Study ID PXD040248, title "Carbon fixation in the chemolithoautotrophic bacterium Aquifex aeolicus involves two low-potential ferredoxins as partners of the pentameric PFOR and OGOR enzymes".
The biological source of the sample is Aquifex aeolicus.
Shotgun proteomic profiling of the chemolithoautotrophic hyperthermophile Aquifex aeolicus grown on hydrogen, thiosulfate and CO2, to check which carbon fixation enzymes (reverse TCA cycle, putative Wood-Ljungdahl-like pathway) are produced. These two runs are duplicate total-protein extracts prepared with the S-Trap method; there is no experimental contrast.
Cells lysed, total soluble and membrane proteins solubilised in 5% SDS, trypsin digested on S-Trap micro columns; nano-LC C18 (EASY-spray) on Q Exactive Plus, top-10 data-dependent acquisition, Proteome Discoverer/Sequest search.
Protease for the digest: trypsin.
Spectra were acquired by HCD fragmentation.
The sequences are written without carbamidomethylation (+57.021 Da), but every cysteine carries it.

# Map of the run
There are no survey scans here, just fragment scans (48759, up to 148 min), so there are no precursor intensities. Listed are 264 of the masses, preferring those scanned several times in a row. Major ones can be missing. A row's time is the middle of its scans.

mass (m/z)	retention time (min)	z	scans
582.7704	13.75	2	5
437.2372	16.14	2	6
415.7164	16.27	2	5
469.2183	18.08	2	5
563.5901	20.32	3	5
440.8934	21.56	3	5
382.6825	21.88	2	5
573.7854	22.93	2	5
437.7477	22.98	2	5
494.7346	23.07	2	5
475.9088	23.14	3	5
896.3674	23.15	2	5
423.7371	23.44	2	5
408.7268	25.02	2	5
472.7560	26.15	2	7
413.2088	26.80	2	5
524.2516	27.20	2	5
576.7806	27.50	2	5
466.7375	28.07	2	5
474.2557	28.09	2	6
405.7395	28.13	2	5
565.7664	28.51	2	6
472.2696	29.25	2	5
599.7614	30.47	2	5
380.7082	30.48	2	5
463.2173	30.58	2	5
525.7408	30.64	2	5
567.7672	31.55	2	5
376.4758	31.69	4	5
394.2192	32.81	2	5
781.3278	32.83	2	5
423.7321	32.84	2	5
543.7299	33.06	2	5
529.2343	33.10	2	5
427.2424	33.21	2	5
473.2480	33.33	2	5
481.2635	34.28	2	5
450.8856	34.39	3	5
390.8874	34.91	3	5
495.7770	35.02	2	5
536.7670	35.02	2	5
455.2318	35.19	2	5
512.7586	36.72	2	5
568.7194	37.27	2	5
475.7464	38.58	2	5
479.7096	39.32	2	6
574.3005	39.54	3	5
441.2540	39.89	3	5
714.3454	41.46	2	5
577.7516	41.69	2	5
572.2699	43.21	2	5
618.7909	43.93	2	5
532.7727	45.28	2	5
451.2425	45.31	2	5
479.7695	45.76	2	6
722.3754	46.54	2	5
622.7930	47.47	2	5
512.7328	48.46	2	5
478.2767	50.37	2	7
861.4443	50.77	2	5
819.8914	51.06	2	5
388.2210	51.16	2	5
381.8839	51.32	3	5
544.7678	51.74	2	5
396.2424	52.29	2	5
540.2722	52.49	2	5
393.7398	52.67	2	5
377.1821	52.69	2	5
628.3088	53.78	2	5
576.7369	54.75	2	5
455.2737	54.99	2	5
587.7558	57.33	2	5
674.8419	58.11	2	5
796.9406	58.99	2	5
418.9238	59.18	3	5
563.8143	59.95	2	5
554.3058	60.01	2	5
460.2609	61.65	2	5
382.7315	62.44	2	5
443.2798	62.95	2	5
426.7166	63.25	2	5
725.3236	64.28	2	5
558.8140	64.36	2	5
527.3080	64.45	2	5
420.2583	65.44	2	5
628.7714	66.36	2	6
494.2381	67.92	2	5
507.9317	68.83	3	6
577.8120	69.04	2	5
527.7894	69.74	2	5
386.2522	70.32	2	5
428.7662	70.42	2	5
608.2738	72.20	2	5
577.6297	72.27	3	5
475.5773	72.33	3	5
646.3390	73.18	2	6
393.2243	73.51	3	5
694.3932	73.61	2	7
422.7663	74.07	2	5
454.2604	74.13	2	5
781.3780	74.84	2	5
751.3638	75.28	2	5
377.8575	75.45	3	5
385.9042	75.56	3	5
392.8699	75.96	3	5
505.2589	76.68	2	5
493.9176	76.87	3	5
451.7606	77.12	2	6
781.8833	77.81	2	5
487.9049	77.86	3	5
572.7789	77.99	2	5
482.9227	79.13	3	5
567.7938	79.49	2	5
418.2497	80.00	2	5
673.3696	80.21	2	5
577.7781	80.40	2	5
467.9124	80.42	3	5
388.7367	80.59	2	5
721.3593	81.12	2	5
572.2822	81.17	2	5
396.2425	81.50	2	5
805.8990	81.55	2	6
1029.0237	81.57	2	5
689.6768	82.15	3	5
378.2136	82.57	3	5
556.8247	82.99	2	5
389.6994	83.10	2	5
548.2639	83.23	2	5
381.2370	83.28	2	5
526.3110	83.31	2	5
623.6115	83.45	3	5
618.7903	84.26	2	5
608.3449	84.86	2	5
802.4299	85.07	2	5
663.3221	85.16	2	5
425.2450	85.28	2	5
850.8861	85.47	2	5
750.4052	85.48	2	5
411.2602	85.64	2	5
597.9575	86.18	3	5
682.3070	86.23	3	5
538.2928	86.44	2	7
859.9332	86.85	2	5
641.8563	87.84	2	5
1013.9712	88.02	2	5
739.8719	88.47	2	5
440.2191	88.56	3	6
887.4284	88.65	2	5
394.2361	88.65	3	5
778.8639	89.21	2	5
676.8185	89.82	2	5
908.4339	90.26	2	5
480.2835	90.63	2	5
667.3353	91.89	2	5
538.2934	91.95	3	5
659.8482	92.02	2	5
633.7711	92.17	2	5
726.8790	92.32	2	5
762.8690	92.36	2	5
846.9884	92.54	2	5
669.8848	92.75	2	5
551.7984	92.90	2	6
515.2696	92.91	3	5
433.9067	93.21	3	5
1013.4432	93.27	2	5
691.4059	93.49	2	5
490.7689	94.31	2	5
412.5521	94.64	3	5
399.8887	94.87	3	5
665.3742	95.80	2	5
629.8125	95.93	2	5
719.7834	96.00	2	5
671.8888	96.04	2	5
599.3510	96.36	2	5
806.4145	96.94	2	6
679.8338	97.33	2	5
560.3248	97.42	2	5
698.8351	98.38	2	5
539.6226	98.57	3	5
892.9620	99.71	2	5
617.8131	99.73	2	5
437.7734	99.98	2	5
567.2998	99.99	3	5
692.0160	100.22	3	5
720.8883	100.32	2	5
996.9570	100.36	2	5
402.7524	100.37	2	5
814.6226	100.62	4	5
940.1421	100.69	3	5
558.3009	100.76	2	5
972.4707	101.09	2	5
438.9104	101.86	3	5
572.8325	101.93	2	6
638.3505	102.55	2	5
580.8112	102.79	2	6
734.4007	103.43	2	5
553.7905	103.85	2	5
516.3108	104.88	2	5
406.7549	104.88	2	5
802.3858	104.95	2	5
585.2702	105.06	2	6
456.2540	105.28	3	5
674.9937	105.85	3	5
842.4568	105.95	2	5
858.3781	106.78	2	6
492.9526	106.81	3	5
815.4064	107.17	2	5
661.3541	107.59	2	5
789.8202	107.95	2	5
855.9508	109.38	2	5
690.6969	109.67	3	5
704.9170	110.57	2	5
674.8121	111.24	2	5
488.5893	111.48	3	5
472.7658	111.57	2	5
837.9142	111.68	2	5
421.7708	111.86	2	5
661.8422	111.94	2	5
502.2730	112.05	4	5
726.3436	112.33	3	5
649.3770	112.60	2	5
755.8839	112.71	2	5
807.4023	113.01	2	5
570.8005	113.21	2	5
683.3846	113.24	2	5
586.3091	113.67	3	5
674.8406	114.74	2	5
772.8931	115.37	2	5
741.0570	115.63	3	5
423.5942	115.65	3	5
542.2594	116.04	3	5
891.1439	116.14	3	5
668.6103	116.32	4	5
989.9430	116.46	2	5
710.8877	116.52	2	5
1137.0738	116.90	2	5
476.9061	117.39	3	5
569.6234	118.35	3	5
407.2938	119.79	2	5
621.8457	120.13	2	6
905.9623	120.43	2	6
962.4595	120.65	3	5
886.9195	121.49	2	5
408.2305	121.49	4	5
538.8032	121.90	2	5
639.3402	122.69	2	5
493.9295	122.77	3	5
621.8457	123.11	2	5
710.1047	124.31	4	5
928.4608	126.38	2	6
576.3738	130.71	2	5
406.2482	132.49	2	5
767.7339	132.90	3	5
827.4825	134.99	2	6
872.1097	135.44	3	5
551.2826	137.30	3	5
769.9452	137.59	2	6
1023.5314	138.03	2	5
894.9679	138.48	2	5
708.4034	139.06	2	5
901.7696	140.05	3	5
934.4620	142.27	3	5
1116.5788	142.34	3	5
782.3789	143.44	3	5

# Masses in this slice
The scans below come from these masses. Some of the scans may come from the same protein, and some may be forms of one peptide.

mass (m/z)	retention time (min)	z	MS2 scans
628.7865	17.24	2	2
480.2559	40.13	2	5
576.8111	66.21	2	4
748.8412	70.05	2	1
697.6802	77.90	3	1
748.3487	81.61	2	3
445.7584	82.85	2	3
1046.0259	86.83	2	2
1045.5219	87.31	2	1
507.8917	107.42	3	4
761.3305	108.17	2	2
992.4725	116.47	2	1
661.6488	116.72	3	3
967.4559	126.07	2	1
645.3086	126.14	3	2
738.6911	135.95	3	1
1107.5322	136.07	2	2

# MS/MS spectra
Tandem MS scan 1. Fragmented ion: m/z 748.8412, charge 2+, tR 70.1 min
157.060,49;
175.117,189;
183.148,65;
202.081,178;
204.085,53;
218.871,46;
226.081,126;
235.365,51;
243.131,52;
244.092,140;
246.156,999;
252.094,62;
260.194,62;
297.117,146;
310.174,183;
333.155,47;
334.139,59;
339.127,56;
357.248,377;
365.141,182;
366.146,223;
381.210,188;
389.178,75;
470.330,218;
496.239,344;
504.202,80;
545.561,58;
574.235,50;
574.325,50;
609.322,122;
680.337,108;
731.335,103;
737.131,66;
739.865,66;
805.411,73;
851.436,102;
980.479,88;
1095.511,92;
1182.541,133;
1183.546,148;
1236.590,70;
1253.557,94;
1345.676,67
Suggested sequence: ENASDEEIIN[Deamidated]AYK
Confidence: 99%
From: Acireductone dioxygenase (mtnD, O67785)
Fragment annotation:
226.081 → b_2-H2O
244.092 → b_2
297.117 → b_3-H2O
310.174 → y_2
381.210 → y_3
496.239 → y_4
609.322 → y_5
851.436 → y_7
980.479 → y_8
1095.511 → y_9
1182.541 → y_10
1183.546 → y_10 iso1
1253.557 → y_11

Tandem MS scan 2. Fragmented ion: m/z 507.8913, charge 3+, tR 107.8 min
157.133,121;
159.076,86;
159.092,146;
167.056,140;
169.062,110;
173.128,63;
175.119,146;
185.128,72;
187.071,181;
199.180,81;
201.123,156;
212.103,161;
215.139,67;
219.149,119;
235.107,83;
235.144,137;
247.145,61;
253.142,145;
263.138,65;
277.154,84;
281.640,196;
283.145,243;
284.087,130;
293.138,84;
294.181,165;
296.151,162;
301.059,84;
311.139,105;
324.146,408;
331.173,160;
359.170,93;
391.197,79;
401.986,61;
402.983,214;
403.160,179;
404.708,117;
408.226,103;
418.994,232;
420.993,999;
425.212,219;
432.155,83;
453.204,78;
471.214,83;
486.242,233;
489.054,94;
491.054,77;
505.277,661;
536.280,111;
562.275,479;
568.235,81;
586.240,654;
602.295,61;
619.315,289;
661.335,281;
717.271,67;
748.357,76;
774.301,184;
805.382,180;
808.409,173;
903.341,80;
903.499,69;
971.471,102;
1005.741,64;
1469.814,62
Suggested sequence: HWFDMGENPNFK
Confidence: 99%
From: Acireductone dioxygenase (mtnD, O67785)
Fragment annotation:
159.092 → imm. W
253.142 → y_4++
277.154 → y_2-NH3
294.181 → y_2
296.151 → a_2
324.146 → b_2
359.170 → internal PNF
391.197 → y_3-NH3
408.226 → y_3
432.155 → internal MGEN
453.204 → b_3-H2O
471.214 → b_3
505.277 → y_4
568.235 → b_4-H2O
586.240 → b_4
602.295 → y_5-NH3
619.315 → y_5
748.357 → y_6
774.301 → b_6
805.382 → y_7
903.341 → b_7
Probable co-eluting peptide: EGDFVYFVHSYR/3 at m/z 506.91, with y_1 175.119, b_2 187.071, y_3 425.212, y_4 562.275, y_6 808.409, y_7 971.471

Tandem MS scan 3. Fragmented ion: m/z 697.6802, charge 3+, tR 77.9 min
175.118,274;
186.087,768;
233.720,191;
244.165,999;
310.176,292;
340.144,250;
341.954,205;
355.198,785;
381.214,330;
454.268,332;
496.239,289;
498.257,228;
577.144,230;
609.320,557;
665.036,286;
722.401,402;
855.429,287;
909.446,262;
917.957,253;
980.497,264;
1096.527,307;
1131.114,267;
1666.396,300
Compared with scan 1, the neutral mass is about 594.35 Da heavier. Recurring here: scan 1's y_2, y_3, y_4, y_5 and y_8.
Suggested sequence: ANAPLKENASDEEIIN[Deamidated]AYK
Confidence: 90%
From: Acireductone dioxygenase (mtnD, O67785)
Fragment annotation:
186.087 → b_2
310.176 → y_2
381.214 → y_3
496.239 → y_4
609.320 → y_5
722.401 → y_6
909.446 → y_16-NH3++
917.957 → y_16++
980.497 → y_8

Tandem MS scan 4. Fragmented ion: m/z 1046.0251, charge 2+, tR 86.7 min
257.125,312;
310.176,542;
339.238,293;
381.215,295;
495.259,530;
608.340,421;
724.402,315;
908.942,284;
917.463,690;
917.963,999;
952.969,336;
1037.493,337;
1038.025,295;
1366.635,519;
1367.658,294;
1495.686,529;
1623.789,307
Suggested sequence: ANAPLKENASDEEIINAYK picked at isotope +1
Confidence: 99%
From: Acireductone dioxygenase (mtnD, O67785)
Fragment annotation:
257.125 → b_3
310.176 → y_2
339.238 → internal PLK
381.215 → y_3
495.259 → y_4
608.340 → y_5
724.402 → b_7
908.942 → y_16-NH3++
917.463 → y_16++
917.963 → y_16++ iso1
952.969 → y_17++
1366.635 → y_12
1495.686 → y_13
1623.789 → y_14

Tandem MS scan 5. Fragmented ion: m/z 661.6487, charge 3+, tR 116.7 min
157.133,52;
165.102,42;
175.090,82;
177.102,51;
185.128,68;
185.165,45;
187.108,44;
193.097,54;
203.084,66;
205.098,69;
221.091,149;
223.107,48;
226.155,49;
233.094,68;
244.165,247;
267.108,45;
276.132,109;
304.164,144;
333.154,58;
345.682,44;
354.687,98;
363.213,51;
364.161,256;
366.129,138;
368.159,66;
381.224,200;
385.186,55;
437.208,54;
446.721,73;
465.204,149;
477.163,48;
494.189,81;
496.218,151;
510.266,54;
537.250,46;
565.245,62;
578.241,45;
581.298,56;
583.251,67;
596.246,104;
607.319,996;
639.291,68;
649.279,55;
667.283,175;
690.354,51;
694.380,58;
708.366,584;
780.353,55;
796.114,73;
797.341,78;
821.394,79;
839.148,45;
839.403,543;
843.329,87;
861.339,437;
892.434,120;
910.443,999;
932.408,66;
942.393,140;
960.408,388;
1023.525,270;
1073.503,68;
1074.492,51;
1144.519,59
Suggested sequence: YGFQSYDVIAMTPEHPK
Confidence: 99%
From: Acireductone dioxygenase (mtnD, O67785)
Fragment annotation:
157.133 → internal IA-CO
175.090 → internal AM-CO
177.102 → internal GF-CO
185.128 → internal IA
193.097 → a_2
203.084 → internal AM
205.098 → internal GF
221.091 → b_2
226.155 → y_2-H2O
233.094 → internal MT
244.165 → y_2
267.108 → internal EH
276.132 → internal FQ
304.164 → y_5++
333.154 → internal GFQ
345.682 → y_6-H2O++
354.687 → y_6++
363.213 → y_3-H2O
364.161 → internal PEH
366.129 → internal SYD
368.159 → b_3
381.224 → y_3
446.721 → y_8-H2O++
494.189 → internal QSYD
496.218 → b_4
510.266 → y_4
583.251 → b_5
607.319 → y_5
690.354 → y_6-H2O
708.366 → y_6
821.394 → y_7-H2O
839.403 → y_7
843.329 → b_7-H2O
861.339 → b_7
892.434 → y_8-H2O
910.443 → y_8
932.408 → a_8
942.393 → b_8-H2O
960.408 → b_8
1023.525 → y_9
1144.519 → b_10

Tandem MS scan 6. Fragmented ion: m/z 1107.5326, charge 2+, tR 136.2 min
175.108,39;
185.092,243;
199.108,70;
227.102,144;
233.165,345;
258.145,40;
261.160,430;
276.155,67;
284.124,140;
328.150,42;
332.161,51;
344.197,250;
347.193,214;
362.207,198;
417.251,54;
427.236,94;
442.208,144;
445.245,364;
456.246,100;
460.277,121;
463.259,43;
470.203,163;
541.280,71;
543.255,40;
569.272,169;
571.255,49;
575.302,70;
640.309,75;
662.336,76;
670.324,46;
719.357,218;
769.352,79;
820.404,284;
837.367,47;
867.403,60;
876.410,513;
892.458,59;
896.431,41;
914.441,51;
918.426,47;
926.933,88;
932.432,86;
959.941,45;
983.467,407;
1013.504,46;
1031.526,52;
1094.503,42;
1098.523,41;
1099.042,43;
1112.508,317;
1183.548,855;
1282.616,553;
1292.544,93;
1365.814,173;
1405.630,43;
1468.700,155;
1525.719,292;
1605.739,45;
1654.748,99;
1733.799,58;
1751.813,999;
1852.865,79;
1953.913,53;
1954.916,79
Suggested sequence: LFTTPEGWVAEYTGSDIAEK
Confidence: 99%
From: Acireductone dioxygenase (mtnD, O67785)
Fragment annotation:
199.108 → internal TP
227.102 → internal PE
233.165 → a_2
258.145 → y_2-H2O
261.160 → b_2
276.155 → y_2
284.124 → internal PEG
328.150 → internal TPE
344.197 → b_3-H2O
347.193 → y_3
362.207 → b_3
445.245 → b_4-H2O
460.277 → y_4
463.259 → b_4
470.203 → internal PEGW
569.272 → internal PEGWV
575.302 → y_5
640.309 → internal PEGWVA
662.336 → y_6
719.357 → y_7
820.404 → y_8
867.403 → y_16-H2O++
876.410 → y_16++
914.441 → b_8-H2O
918.426 → y_17-NH3++
926.933 → y_17++
983.467 → y_9
1013.504 → b_9-H2O
1031.526 → b_9
1094.503 → y_10-H2O
1098.523 → parent-H2O++
1112.508 → y_10
1183.548 → y_11
1282.616 → y_12
1468.700 → y_13
1525.719 → y_14
1654.748 → y_15
1733.799 → y_16-H2O
1751.813 → y_16
1852.865 → y_17
1953.913 → y_18
1954.916 → y_18 iso1

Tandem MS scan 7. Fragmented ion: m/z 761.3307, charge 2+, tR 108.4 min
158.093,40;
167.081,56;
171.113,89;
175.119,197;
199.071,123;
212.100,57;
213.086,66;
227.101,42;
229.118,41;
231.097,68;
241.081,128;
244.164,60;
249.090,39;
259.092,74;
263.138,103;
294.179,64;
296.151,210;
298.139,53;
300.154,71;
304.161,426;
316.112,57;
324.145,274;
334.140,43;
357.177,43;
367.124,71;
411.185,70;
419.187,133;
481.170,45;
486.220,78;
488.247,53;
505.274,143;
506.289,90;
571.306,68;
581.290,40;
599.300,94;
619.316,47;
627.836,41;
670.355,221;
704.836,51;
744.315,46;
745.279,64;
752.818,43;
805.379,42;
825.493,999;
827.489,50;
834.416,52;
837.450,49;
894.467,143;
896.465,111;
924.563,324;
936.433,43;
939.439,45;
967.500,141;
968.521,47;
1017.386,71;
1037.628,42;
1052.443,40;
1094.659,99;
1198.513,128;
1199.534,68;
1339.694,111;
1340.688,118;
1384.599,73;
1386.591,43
The same neutral mass as scan 2, in a different charge state. Recurring here: scan 2's b_2, y_2, y_4, y_5 and y_7.
Suggested sequence: HWFDMGENPNFK
Confidence: 99%
From: Acireductone dioxygenase (mtnD, O67785)
Fragment annotation:
294.179 → y_2
296.151 → a_2
324.145 → b_2
488.247 → y_4-NH3
505.274 → y_4
619.316 → y_5
752.818 → parent-NH3++
805.379 → y_7
936.433 → y_8
1017.386 → b_8
1198.513 → y_10
1384.599 → y_11

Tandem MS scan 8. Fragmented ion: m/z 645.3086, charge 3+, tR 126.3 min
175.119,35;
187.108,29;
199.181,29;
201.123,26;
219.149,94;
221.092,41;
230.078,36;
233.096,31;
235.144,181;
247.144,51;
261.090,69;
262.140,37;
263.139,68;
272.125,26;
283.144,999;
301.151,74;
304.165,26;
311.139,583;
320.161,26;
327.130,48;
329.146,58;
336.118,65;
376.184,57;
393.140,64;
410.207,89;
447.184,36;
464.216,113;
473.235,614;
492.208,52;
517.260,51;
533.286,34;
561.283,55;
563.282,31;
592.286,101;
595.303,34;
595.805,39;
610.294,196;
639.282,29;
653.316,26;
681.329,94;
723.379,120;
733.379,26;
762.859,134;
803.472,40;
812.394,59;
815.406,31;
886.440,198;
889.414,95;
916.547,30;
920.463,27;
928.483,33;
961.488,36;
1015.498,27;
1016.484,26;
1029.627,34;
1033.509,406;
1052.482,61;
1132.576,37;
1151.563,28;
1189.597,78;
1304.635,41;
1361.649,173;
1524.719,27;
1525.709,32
Suggested sequence: YFVYGDGVFYLHPNDK
Confidence: 99%
From: Acireductone dioxygenase (mtnD, O67785)
Fragment annotation:
219.149 → internal FV-CO
221.092 → internal YG
230.078 → internal ND
235.144 → internal VY-CO
247.144 → internal FV
262.140 → y_2
263.139 → internal VY
272.125 → internal DGV
283.144 → a_2
304.165 → internal GVF
311.139 → b_2
320.161 → internal VYG
327.130 → internal PND
329.146 → internal GDGV
336.118 → internal YGD
376.184 → y_3
393.140 → internal YGDG
410.207 → b_3
473.235 → y_4
517.260 → y_8++
561.283 → internal FYLH
592.286 → y_5-H2O
595.303 → y_10++
595.805 → y_10++ iso1
610.294 → y_5
681.329 → y_12++
723.379 → y_6
762.859 → y_13++
812.394 → y_14++
886.440 → y_7
1015.498 → y_8-H2O
1016.484 → y_8-NH3
1033.509 → y_8
1132.576 → y_9
1189.597 → y_10
1304.635 → y_11
1361.649 → y_12
1524.719 → y_13
1525.709 → y_13 iso1

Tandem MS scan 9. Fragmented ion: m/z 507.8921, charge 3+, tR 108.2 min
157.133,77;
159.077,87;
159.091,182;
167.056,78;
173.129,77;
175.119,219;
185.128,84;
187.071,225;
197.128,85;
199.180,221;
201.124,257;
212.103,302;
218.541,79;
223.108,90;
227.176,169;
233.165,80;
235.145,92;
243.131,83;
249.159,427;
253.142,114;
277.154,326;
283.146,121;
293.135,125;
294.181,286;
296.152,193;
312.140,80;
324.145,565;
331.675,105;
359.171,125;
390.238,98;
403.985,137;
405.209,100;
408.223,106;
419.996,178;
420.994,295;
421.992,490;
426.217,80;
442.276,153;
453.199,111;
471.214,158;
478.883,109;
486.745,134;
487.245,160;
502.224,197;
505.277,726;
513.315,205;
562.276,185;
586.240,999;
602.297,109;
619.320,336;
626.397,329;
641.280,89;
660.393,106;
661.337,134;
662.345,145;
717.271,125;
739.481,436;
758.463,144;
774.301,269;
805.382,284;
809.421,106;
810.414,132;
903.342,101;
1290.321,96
The same precursor as scan 2 and at about the same time. The peaks in common include scan 2's b_6, b_7, y_2, y_3, y_4, y_4++, y_5 and y_7.
Suggested sequence: HWFDMGENPNFK
Confidence: 99%
From: Acireductone dioxygenase (mtnD, O67785)
Fragment annotation:
159.077 → internal GE-CO
159.091 → imm. W
187.071 → internal GE
212.103 → internal NP
253.142 → y_4++
277.154 → y_2-NH3
294.181 → y_2
296.152 → a_2
324.145 → b_2
359.171 → internal PNF
408.223 → y_3
453.199 → b_3-H2O
471.214 → b_3
505.277 → y_4
586.240 → b_4
602.297 → y_5-NH3
619.320 → y_5
774.301 → b_6
805.382 → y_7
903.342 → b_7

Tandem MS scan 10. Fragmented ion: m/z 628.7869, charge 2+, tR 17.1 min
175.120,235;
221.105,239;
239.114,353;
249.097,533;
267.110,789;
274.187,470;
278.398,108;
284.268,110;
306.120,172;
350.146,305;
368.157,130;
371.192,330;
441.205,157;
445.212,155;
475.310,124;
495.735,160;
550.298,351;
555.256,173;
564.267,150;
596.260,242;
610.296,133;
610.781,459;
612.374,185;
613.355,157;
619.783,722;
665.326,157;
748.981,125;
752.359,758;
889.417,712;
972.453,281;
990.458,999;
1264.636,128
Suggested sequence: EHTHSDFEVR
Confidence: 99%
From: Acireductone dioxygenase (mtnD, O67785)
Fragment annotation:
175.120 → y_1
239.114 → a_2
249.097 → b_2-H2O
267.110 → b_2
274.187 → y_2
350.146 → b_3-H2O
368.157 → b_3
445.212 → y_7++
495.735 → y_8++
550.298 → y_4
555.256 → y_9-H2O++
564.267 → y_9++
619.783 → parent-H2O++
665.326 → y_5
752.359 → y_6
889.417 → y_7
972.453 → y_8-H2O
990.458 → y_8

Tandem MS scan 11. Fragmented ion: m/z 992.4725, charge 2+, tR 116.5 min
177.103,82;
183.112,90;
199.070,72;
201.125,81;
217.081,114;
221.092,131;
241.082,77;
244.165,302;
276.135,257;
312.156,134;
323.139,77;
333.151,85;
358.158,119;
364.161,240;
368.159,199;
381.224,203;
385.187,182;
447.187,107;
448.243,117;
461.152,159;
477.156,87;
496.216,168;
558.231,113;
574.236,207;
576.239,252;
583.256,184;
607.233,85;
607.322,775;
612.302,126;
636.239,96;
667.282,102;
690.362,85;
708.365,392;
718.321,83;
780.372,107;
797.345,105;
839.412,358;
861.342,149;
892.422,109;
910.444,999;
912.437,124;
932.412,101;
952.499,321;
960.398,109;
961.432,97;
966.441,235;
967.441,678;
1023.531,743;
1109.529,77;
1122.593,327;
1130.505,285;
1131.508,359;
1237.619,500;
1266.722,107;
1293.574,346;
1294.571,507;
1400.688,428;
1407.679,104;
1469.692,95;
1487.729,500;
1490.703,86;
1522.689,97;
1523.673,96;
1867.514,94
Suggested sequence: YGFQSYDVIAMTPEHPK picked at isotope +1
Confidence: 99%
From: Acireductone dioxygenase (mtnD, O67785)
Fragment annotation:
221.092 → b_2
244.165 → y_2
276.135 → internal FQ
364.161 → internal PEH
368.159 → b_3
381.224 → y_3
496.216 → b_4
583.256 → b_5
607.322 → y_5
690.362 → y_6-H2O
708.365 → y_6
839.412 → y_7
861.342 → b_7
892.422 → y_8-H2O
910.444 → y_8
932.412 → a_8
960.398 → b_8
1023.531 → y_9
1122.593 → y_10
1237.619 → y_11
1400.688 → y_12
1469.692 → y_13-H2O
1487.729 → y_13

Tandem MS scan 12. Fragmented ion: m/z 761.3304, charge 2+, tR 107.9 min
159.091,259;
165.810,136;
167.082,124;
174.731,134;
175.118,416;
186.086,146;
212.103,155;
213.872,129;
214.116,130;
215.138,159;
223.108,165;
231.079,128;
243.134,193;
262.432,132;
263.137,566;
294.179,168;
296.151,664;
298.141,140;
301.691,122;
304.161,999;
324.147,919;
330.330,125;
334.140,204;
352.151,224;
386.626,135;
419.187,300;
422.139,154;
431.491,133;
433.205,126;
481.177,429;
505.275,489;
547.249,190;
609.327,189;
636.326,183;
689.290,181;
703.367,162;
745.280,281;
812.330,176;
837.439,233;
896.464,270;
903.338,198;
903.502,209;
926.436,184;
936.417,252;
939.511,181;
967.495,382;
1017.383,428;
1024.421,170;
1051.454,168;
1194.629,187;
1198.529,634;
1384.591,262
Same precursor as scan 7 and at about the same time. Shared peaks include scan 7's b_2, b_8, y_2, y_4, y_8, y_10 and y_11.
Suggested sequence: HWFDMGENPNFK
Confidence: 99%
From: Acireductone dioxygenase (mtnD, O67785)
Fragment annotation:
159.091 → imm. W
294.179 → y_2
296.151 → a_2
324.147 → b_2
505.275 → y_4
903.338 → b_7
936.417 → y_8
1017.383 → b_8
1051.454 → y_9
1198.529 → y_10
1384.591 → y_11

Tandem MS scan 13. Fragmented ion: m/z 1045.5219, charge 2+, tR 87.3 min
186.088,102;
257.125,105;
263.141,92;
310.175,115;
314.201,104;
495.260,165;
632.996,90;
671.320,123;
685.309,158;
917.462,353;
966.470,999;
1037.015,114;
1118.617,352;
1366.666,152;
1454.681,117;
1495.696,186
Relative to scan 3, this peptide measures about 0.99 Da lighter. The peaks in common include that scan's b_2 and y_2. Moved by the same mass, divided by the ion's charge: that scan's y_4 to 495.260, y_16++ to 917.462.
Suggested sequence: ANAPLKENASDEEIINAYK
Confidence: 90%
From: Acireductone dioxygenase (mtnD, O67785)
Fragment annotation:
186.088 → b_2
257.125 → b_3
310.175 → y_2
495.260 → y_4
685.309 → b_13++
917.462 → y_16++
1037.015 → parent-NH3++
1366.666 → y_12
1495.696 → y_13

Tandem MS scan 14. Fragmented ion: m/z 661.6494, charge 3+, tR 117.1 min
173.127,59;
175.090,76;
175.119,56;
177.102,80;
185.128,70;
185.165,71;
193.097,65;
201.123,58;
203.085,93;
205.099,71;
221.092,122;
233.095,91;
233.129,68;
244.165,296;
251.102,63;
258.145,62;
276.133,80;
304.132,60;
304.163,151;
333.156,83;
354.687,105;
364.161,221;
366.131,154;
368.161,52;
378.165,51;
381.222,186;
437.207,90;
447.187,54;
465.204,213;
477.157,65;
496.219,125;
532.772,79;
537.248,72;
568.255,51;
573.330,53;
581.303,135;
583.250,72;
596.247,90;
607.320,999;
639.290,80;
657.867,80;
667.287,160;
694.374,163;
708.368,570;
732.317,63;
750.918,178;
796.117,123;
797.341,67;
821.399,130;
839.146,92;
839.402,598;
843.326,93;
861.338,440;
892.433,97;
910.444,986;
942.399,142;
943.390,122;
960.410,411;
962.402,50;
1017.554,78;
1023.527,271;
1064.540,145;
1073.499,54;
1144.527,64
Same precursor as scan 5 and at about the same time. Recurring here: that scan's y_3, y_5, y_5++, y_6, y_6++, y_7, y_8 and y_9.
Suggested sequence: YGFQSYDVIAMTPEHPK
Confidence: 99%
From: Acireductone dioxygenase (mtnD, O67785)
Fragment annotation:
175.090 → internal AM-CO
177.102 → internal GF-CO
185.128 → internal IA
193.097 → a_2
203.085 → internal AM
205.099 → internal GF
221.092 → b_2
233.095 → internal MT
244.165 → y_2
251.102 → internal SY
276.133 → internal FQ
304.132 → internal AMT
304.163 → y_5++
333.156 → internal GFQ
354.687 → y_6++
364.161 → internal PEH
366.131 → internal SYD
368.161 → b_3
378.165 → internal YDV
381.222 → y_3
496.219 → b_4
583.250 → b_5
607.320 → y_5
708.368 → y_6
821.399 → y_7-H2O
839.402 → y_7
843.326 → b_7-H2O
861.338 → b_7
892.433 → y_8-H2O
910.444 → y_8
942.399 → b_8-H2O
943.390 → b_8-NH3
960.410 → b_8
1023.527 → y_9
1073.499 → b_9
1144.527 → b_10

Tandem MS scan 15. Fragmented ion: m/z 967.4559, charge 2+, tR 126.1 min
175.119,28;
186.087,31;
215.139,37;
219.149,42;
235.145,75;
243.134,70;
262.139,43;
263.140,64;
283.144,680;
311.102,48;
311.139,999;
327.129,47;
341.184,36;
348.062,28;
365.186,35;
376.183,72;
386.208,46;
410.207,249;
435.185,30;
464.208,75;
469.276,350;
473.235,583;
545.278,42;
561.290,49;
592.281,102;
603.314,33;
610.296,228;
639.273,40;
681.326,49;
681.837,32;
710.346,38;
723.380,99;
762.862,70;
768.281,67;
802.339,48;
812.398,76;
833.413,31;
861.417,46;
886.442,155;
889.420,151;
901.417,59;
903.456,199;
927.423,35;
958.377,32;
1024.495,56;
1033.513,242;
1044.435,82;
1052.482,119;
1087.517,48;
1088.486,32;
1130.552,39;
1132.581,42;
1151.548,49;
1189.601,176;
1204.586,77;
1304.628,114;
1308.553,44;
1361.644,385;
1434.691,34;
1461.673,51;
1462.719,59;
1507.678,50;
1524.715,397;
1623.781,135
The same neutral mass as scan 8, in a different charge state and at about the same time. The peaks in common include scan 8's y_9, y_10, y_11, y_12, y_12++, y_13, y_13++ and y_14++.
Suggested sequence: YFVYGDGVFYLHPNDK
Confidence: 99%
From: Acireductone dioxygenase (mtnD, O67785)
Fragment annotation:
235.145 → internal VY-CO
262.139 → y_2
263.140 → internal VY
283.144 → a_2
311.139 → b_2
327.129 → internal PND
376.183 → y_3
410.207 → b_3
435.185 → internal VYGD
473.235 → y_4
592.281 → y_5-H2O
610.296 → y_5
681.326 → y_12++
723.380 → y_6
762.862 → y_13++
802.339 → b_7
812.398 → y_14++
886.442 → y_7
901.417 → b_8
1033.513 → y_8
1132.581 → y_9
1189.601 → y_10
1304.628 → y_11
1361.644 → y_12
1461.673 → b_12
1507.678 → y_13-NH3
1524.715 → y_13
1623.781 → y_14

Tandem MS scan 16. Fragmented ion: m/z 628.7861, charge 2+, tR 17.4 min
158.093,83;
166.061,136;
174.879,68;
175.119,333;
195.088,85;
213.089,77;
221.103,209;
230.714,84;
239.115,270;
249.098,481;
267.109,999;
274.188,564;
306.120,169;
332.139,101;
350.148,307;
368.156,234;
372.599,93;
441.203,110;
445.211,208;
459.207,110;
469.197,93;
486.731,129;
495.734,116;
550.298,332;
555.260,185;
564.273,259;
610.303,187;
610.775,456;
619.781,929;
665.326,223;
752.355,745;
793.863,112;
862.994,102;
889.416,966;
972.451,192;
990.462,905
The same precursor as scan 10 and at about the same time. Recurring here: that scan's y_2, y_4, y_5, y_6, y_7, y_7++, y_8 and y_8++.
Suggested sequence: EHTHSDFEVR
Confidence: 99%
From: Acireductone dioxygenase (mtnD, O67785)
Fragment annotation:
158.093 → y_1-NH3
175.119 → y_1
239.115 → a_2
249.098 → b_2-H2O
267.109 → b_2
274.188 → y_2
350.148 → b_3-H2O
368.156 → b_3
445.211 → y_7++
486.731 → y_8-H2O++
495.734 → y_8++
550.298 → y_4
555.260 → y_9-H2O++
619.781 → parent-H2O++
665.326 → y_5
752.355 → y_6
889.416 → y_7
972.451 → y_8-H2O
990.462 → y_8

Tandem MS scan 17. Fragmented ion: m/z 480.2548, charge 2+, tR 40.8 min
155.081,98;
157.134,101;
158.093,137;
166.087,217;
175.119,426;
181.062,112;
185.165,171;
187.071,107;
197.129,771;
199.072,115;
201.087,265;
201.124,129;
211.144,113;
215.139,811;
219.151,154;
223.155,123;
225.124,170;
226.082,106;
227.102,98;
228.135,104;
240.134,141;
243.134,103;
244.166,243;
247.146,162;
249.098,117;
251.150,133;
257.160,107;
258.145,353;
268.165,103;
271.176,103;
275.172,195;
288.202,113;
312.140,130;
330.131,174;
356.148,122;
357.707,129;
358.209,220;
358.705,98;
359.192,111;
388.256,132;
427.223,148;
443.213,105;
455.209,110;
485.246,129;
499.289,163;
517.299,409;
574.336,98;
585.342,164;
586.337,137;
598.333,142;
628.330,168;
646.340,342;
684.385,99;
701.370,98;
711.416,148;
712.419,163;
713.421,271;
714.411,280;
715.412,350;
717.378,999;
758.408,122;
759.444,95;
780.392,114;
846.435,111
Suggested sequence: EIAEELQK
Confidence: 99%
From: Acireductone dioxygenase (mtnD, O67785)
Fragment annotation:
215.139 → a_2
225.124 → b_2-H2O
243.134 → b_2
257.160 → y_2-H2O
258.145 → y_2-NH3
275.172 → y_2
330.131 → internal AEE
359.192 → y_6++
388.256 → y_3
443.213 → b_4
499.289 → y_4-H2O
517.299 → y_4
628.330 → y_5-H2O
646.340 → y_5
717.378 → y_6

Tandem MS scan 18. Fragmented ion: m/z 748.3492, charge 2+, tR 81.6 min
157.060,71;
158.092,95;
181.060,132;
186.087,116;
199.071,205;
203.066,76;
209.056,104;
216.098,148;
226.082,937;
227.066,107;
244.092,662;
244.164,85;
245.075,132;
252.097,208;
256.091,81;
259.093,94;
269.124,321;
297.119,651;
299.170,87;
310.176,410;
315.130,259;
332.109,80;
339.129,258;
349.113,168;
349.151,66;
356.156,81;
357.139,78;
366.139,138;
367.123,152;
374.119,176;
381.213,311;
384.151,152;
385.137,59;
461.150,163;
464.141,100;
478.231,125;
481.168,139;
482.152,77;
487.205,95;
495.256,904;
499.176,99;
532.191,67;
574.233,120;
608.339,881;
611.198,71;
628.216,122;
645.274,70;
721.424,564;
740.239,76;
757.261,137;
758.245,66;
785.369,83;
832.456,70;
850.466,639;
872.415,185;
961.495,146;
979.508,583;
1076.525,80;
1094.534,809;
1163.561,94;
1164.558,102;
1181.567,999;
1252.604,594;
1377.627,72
Relative to scan 1, this peptide measures about 0.98 Da lighter. Recurring here: scan 1's b_2, y_2 and y_3. Shifted by that mass: that scan's y_4 to 495.256, y_5 to 608.339, y_7 to 850.466, y_8 to 979.508, y_9 to 1094.534.
Suggested sequence: ENASDEEIINAYK
Confidence: 99%
From: Acireductone dioxygenase (mtnD, O67785)
Fragment annotation:
158.092 → internal NA-CO
186.087 → internal NA
203.066 → internal SD
216.098 → a_2
226.082 → b_2-H2O
227.066 → b_2-NH3
244.092 → b_2
245.075 → internal DE
259.093 → internal EE
297.119 → b_3-H2O
299.170 → internal INA
310.176 → y_2
315.130 → b_3
332.109 → internal SDE
349.151 → internal NAY
374.119 → internal DEE
381.213 → y_3
384.151 → b_4-H2O
385.137 → b_4-NH3
461.150 → internal SDEE
478.231 → y_4-NH3
487.205 → internal DEEI
495.256 → y_4
499.176 → b_5-H2O
608.339 → y_5
628.216 → b_6-H2O
721.424 → y_6
757.261 → b_7-H2O
758.245 → b_7-NH3
832.456 → y_7-H2O
850.466 → y_7
961.495 → y_8-H2O
979.508 → y_8
1076.525 → y_9-H2O
1094.534 → y_9
1163.561 → y_10-H2O
1164.558 → y_10-H2O iso1
1181.567 → y_10
1252.604 → y_11

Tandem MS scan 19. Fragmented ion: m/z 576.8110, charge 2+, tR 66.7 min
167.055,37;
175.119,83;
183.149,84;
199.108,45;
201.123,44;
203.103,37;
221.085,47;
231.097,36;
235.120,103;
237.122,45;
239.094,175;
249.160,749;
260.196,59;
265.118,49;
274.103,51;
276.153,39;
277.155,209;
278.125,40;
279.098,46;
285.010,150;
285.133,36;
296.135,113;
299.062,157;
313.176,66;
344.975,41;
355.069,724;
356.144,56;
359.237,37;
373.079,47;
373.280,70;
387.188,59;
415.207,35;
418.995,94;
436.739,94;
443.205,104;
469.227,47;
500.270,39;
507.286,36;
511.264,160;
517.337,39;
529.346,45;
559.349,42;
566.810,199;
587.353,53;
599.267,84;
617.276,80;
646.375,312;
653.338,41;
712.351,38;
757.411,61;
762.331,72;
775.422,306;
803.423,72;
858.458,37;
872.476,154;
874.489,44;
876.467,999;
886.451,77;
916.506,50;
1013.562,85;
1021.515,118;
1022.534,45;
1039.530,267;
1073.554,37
Suggested sequence: IYTESGELIK
Confidence: 99%
From: Acireductone dioxygenase (mtnD, O67785)
Fragment annotation:
203.103 → internal TE-CO
231.097 → internal TE
237.122 → internal YT-CO
249.160 → a_2
260.196 → y_2
265.118 → internal YT
274.103 → internal ESG
277.155 → b_2
373.280 → y_3
387.188 → internal SGEL
511.264 → y_9-H2O++
559.349 → y_5
646.375 → y_6
757.411 → y_7-H2O
762.331 → b_7-H2O
775.422 → y_7
858.458 → y_8-H2O
876.467 → y_8
1021.515 → y_9-H2O
1039.530 → y_9

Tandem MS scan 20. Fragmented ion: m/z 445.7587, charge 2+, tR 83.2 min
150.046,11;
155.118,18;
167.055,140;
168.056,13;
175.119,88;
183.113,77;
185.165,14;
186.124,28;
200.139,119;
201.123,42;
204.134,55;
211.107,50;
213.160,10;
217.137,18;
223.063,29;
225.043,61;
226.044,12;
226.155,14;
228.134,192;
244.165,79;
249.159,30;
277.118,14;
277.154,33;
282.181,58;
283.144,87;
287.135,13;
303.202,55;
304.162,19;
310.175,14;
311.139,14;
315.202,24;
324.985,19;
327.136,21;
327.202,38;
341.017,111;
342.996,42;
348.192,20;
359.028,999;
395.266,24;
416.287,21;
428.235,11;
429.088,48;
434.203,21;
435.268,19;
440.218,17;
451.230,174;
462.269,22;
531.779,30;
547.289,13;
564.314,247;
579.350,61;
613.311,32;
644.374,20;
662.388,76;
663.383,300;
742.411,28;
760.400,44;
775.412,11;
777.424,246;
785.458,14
Suggested sequence: INVLFER
Confidence: 99%
From: Acireductone dioxygenase (mtnD, O67785)
Fragment annotation:
175.119 → y_1
200.139 → a_2
211.107 → b_2-NH3
228.134 → b_2
287.135 → y_2-NH3
304.162 → y_2
310.175 → b_3-NH3
327.202 → b_3
434.203 → y_3-NH3
451.230 → y_3
547.289 → y_4-NH3
564.314 → y_4
663.383 → y_5
760.400 → y_6-NH3
777.424 → y_6

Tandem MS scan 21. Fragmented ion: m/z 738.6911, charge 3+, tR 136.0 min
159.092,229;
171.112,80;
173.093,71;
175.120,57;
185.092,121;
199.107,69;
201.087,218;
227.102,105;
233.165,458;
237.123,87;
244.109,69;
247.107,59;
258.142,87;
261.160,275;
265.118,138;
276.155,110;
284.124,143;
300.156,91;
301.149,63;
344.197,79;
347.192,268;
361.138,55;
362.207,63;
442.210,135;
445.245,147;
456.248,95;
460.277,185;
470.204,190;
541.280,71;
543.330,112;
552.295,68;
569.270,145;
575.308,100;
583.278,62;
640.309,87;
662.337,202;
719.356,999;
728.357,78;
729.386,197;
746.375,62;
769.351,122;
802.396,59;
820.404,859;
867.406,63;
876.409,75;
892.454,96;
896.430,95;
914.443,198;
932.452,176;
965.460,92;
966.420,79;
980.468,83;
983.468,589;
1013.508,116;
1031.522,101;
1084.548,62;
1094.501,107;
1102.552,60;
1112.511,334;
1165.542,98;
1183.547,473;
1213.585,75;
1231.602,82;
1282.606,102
Same neutral mass as scan 6, in a different charge state and at about the same time. Shared peaks include that scan's y_6, y_7, y_8, y_9, y_10, y_11, y_12 and y_16++.
Suggested sequence: LFTTPEGWVAEYTGSDIAEK
Confidence: 99%
From: Acireductone dioxygenase (mtnD, O67785)
Fragment annotation:
159.092 → imm. W
171.112 → internal VA
173.093 → internal AE-CO
199.107 → internal TP
201.087 → internal AE
227.102 → internal PE
233.165 → a_2
237.123 → internal YT-CO
244.109 → internal GW
247.107 → internal YT-H2O
258.142 → y_2-H2O
261.160 → b_2
265.118 → internal YT
276.155 → y_2
284.124 → internal PEG
300.156 → internal TTP
344.197 → b_3-H2O
347.192 → y_3
361.138 → internal TGSD
362.207 → b_3
445.245 → b_4-H2O
460.277 → y_4
470.204 → internal PEGW
569.270 → internal PEGWV
575.308 → y_5
640.309 → internal PEGWVA
662.337 → y_6
719.356 → y_7
728.357 → b_7-H2O
746.375 → b_7
802.396 → y_8-H2O
820.404 → y_8
867.406 → y_16-H2O++
876.409 → y_16++
914.443 → b_8-H2O
932.452 → b_8
965.460 → y_9-H2O
983.468 → y_9
1013.508 → b_9-H2O
1031.522 → b_9
1084.548 → b_10-H2O
1094.501 → y_10-H2O
1102.552 → b_10
1112.511 → y_10
1165.542 → y_11-H2O
1183.547 → y_11
1213.585 → b_11-H2O
1231.602 → b_11
1282.606 → y_12

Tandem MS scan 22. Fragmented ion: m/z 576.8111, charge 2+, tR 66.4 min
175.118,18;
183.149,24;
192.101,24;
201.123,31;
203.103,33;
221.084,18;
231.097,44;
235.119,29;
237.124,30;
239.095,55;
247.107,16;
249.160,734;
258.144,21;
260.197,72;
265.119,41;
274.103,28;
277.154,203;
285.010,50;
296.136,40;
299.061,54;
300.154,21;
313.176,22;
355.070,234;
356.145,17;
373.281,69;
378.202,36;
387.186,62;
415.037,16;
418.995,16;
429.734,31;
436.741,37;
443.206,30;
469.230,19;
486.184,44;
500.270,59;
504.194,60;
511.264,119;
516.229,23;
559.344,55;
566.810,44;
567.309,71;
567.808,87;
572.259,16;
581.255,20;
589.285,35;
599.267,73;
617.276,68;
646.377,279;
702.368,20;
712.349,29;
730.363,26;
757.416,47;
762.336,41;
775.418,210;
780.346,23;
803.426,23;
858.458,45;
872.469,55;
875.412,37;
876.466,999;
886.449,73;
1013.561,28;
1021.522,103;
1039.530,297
Same precursor as scan 19 and at about the same time. The peaks in common include scan 19's b_2, y_2, y_3, y_5, y_6, y_7, y_8 and y_9.
Suggested sequence: IYTESGELIK
Confidence: 99%
From: Acireductone dioxygenase (mtnD, O67785)
Fragment annotation:
203.103 → internal TE-CO
231.097 → internal TE
237.124 → internal YT-CO
247.107 → internal YT-H2O
249.160 → a_2
260.197 → y_2
265.119 → internal YT
274.103 → internal ESG
277.154 → b_2
300.154 → internal GEL
373.281 → y_3
378.202 → b_3
387.186 → internal SGEL
429.734 → y_8-H2O++
511.264 → y_9-H2O++
559.344 → y_5
567.808 → parent-H2O++
646.377 → y_6
762.336 → b_7-H2O
775.418 → y_7
780.346 → b_7
858.458 → y_8-H2O
875.412 → b_8-H2O
876.466 → y_8
1021.522 → y_9-H2O
1039.530 → y_9

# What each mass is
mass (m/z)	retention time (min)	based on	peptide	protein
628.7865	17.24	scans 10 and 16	EHTHSDFEVR	mtnD
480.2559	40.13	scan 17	EIAEELQK	mtnD
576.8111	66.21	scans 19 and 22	IYTESGELIK	mtnD
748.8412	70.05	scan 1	ENASDEEIIN[Deamidated]AYK	mtnD
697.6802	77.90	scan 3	ANAPLKENASDEEIIN[Deamidated]AYK	mtnD
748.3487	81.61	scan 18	ENASDEEIINAYK	mtnD
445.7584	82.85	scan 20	INVLFER	mtnD
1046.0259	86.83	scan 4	ANAPLKENASDEEIINAYK picked at isotope +1	mtnD
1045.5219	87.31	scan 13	ANAPLKENASDEEIINAYK	mtnD
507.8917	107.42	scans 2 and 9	HWFDMGENPNFK	mtnD
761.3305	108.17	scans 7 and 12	HWFDMGENPNFK	mtnD
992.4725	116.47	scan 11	YGFQSYDVIAMTPEHPK picked at isotope +1	mtnD
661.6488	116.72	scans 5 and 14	YGFQSYDVIAMTPEHPK	mtnD
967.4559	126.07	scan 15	YFVYGDGVFYLHPNDK	mtnD
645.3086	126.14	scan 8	YFVYGDGVFYLHPNDK	mtnD
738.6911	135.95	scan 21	LFTTPEGWVAEYTGSDIAEK	mtnD
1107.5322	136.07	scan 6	LFTTPEGWVAEYTGSDIAEK	mtnD

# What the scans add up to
- Scans 1, 2, 3, 4, 5, 6, 7, 8, 9, 10, 11, 12, 13, 14, 15, 16, 17, 18, 19, 20, 21 and 22: 10 peptides of Acireductone dioxygenase (mtnD, O67785). These scans cover residues 6-15, 22-36, 39-57, 67-83, 94-119, 139-150 and 154-173 of its 183 residues.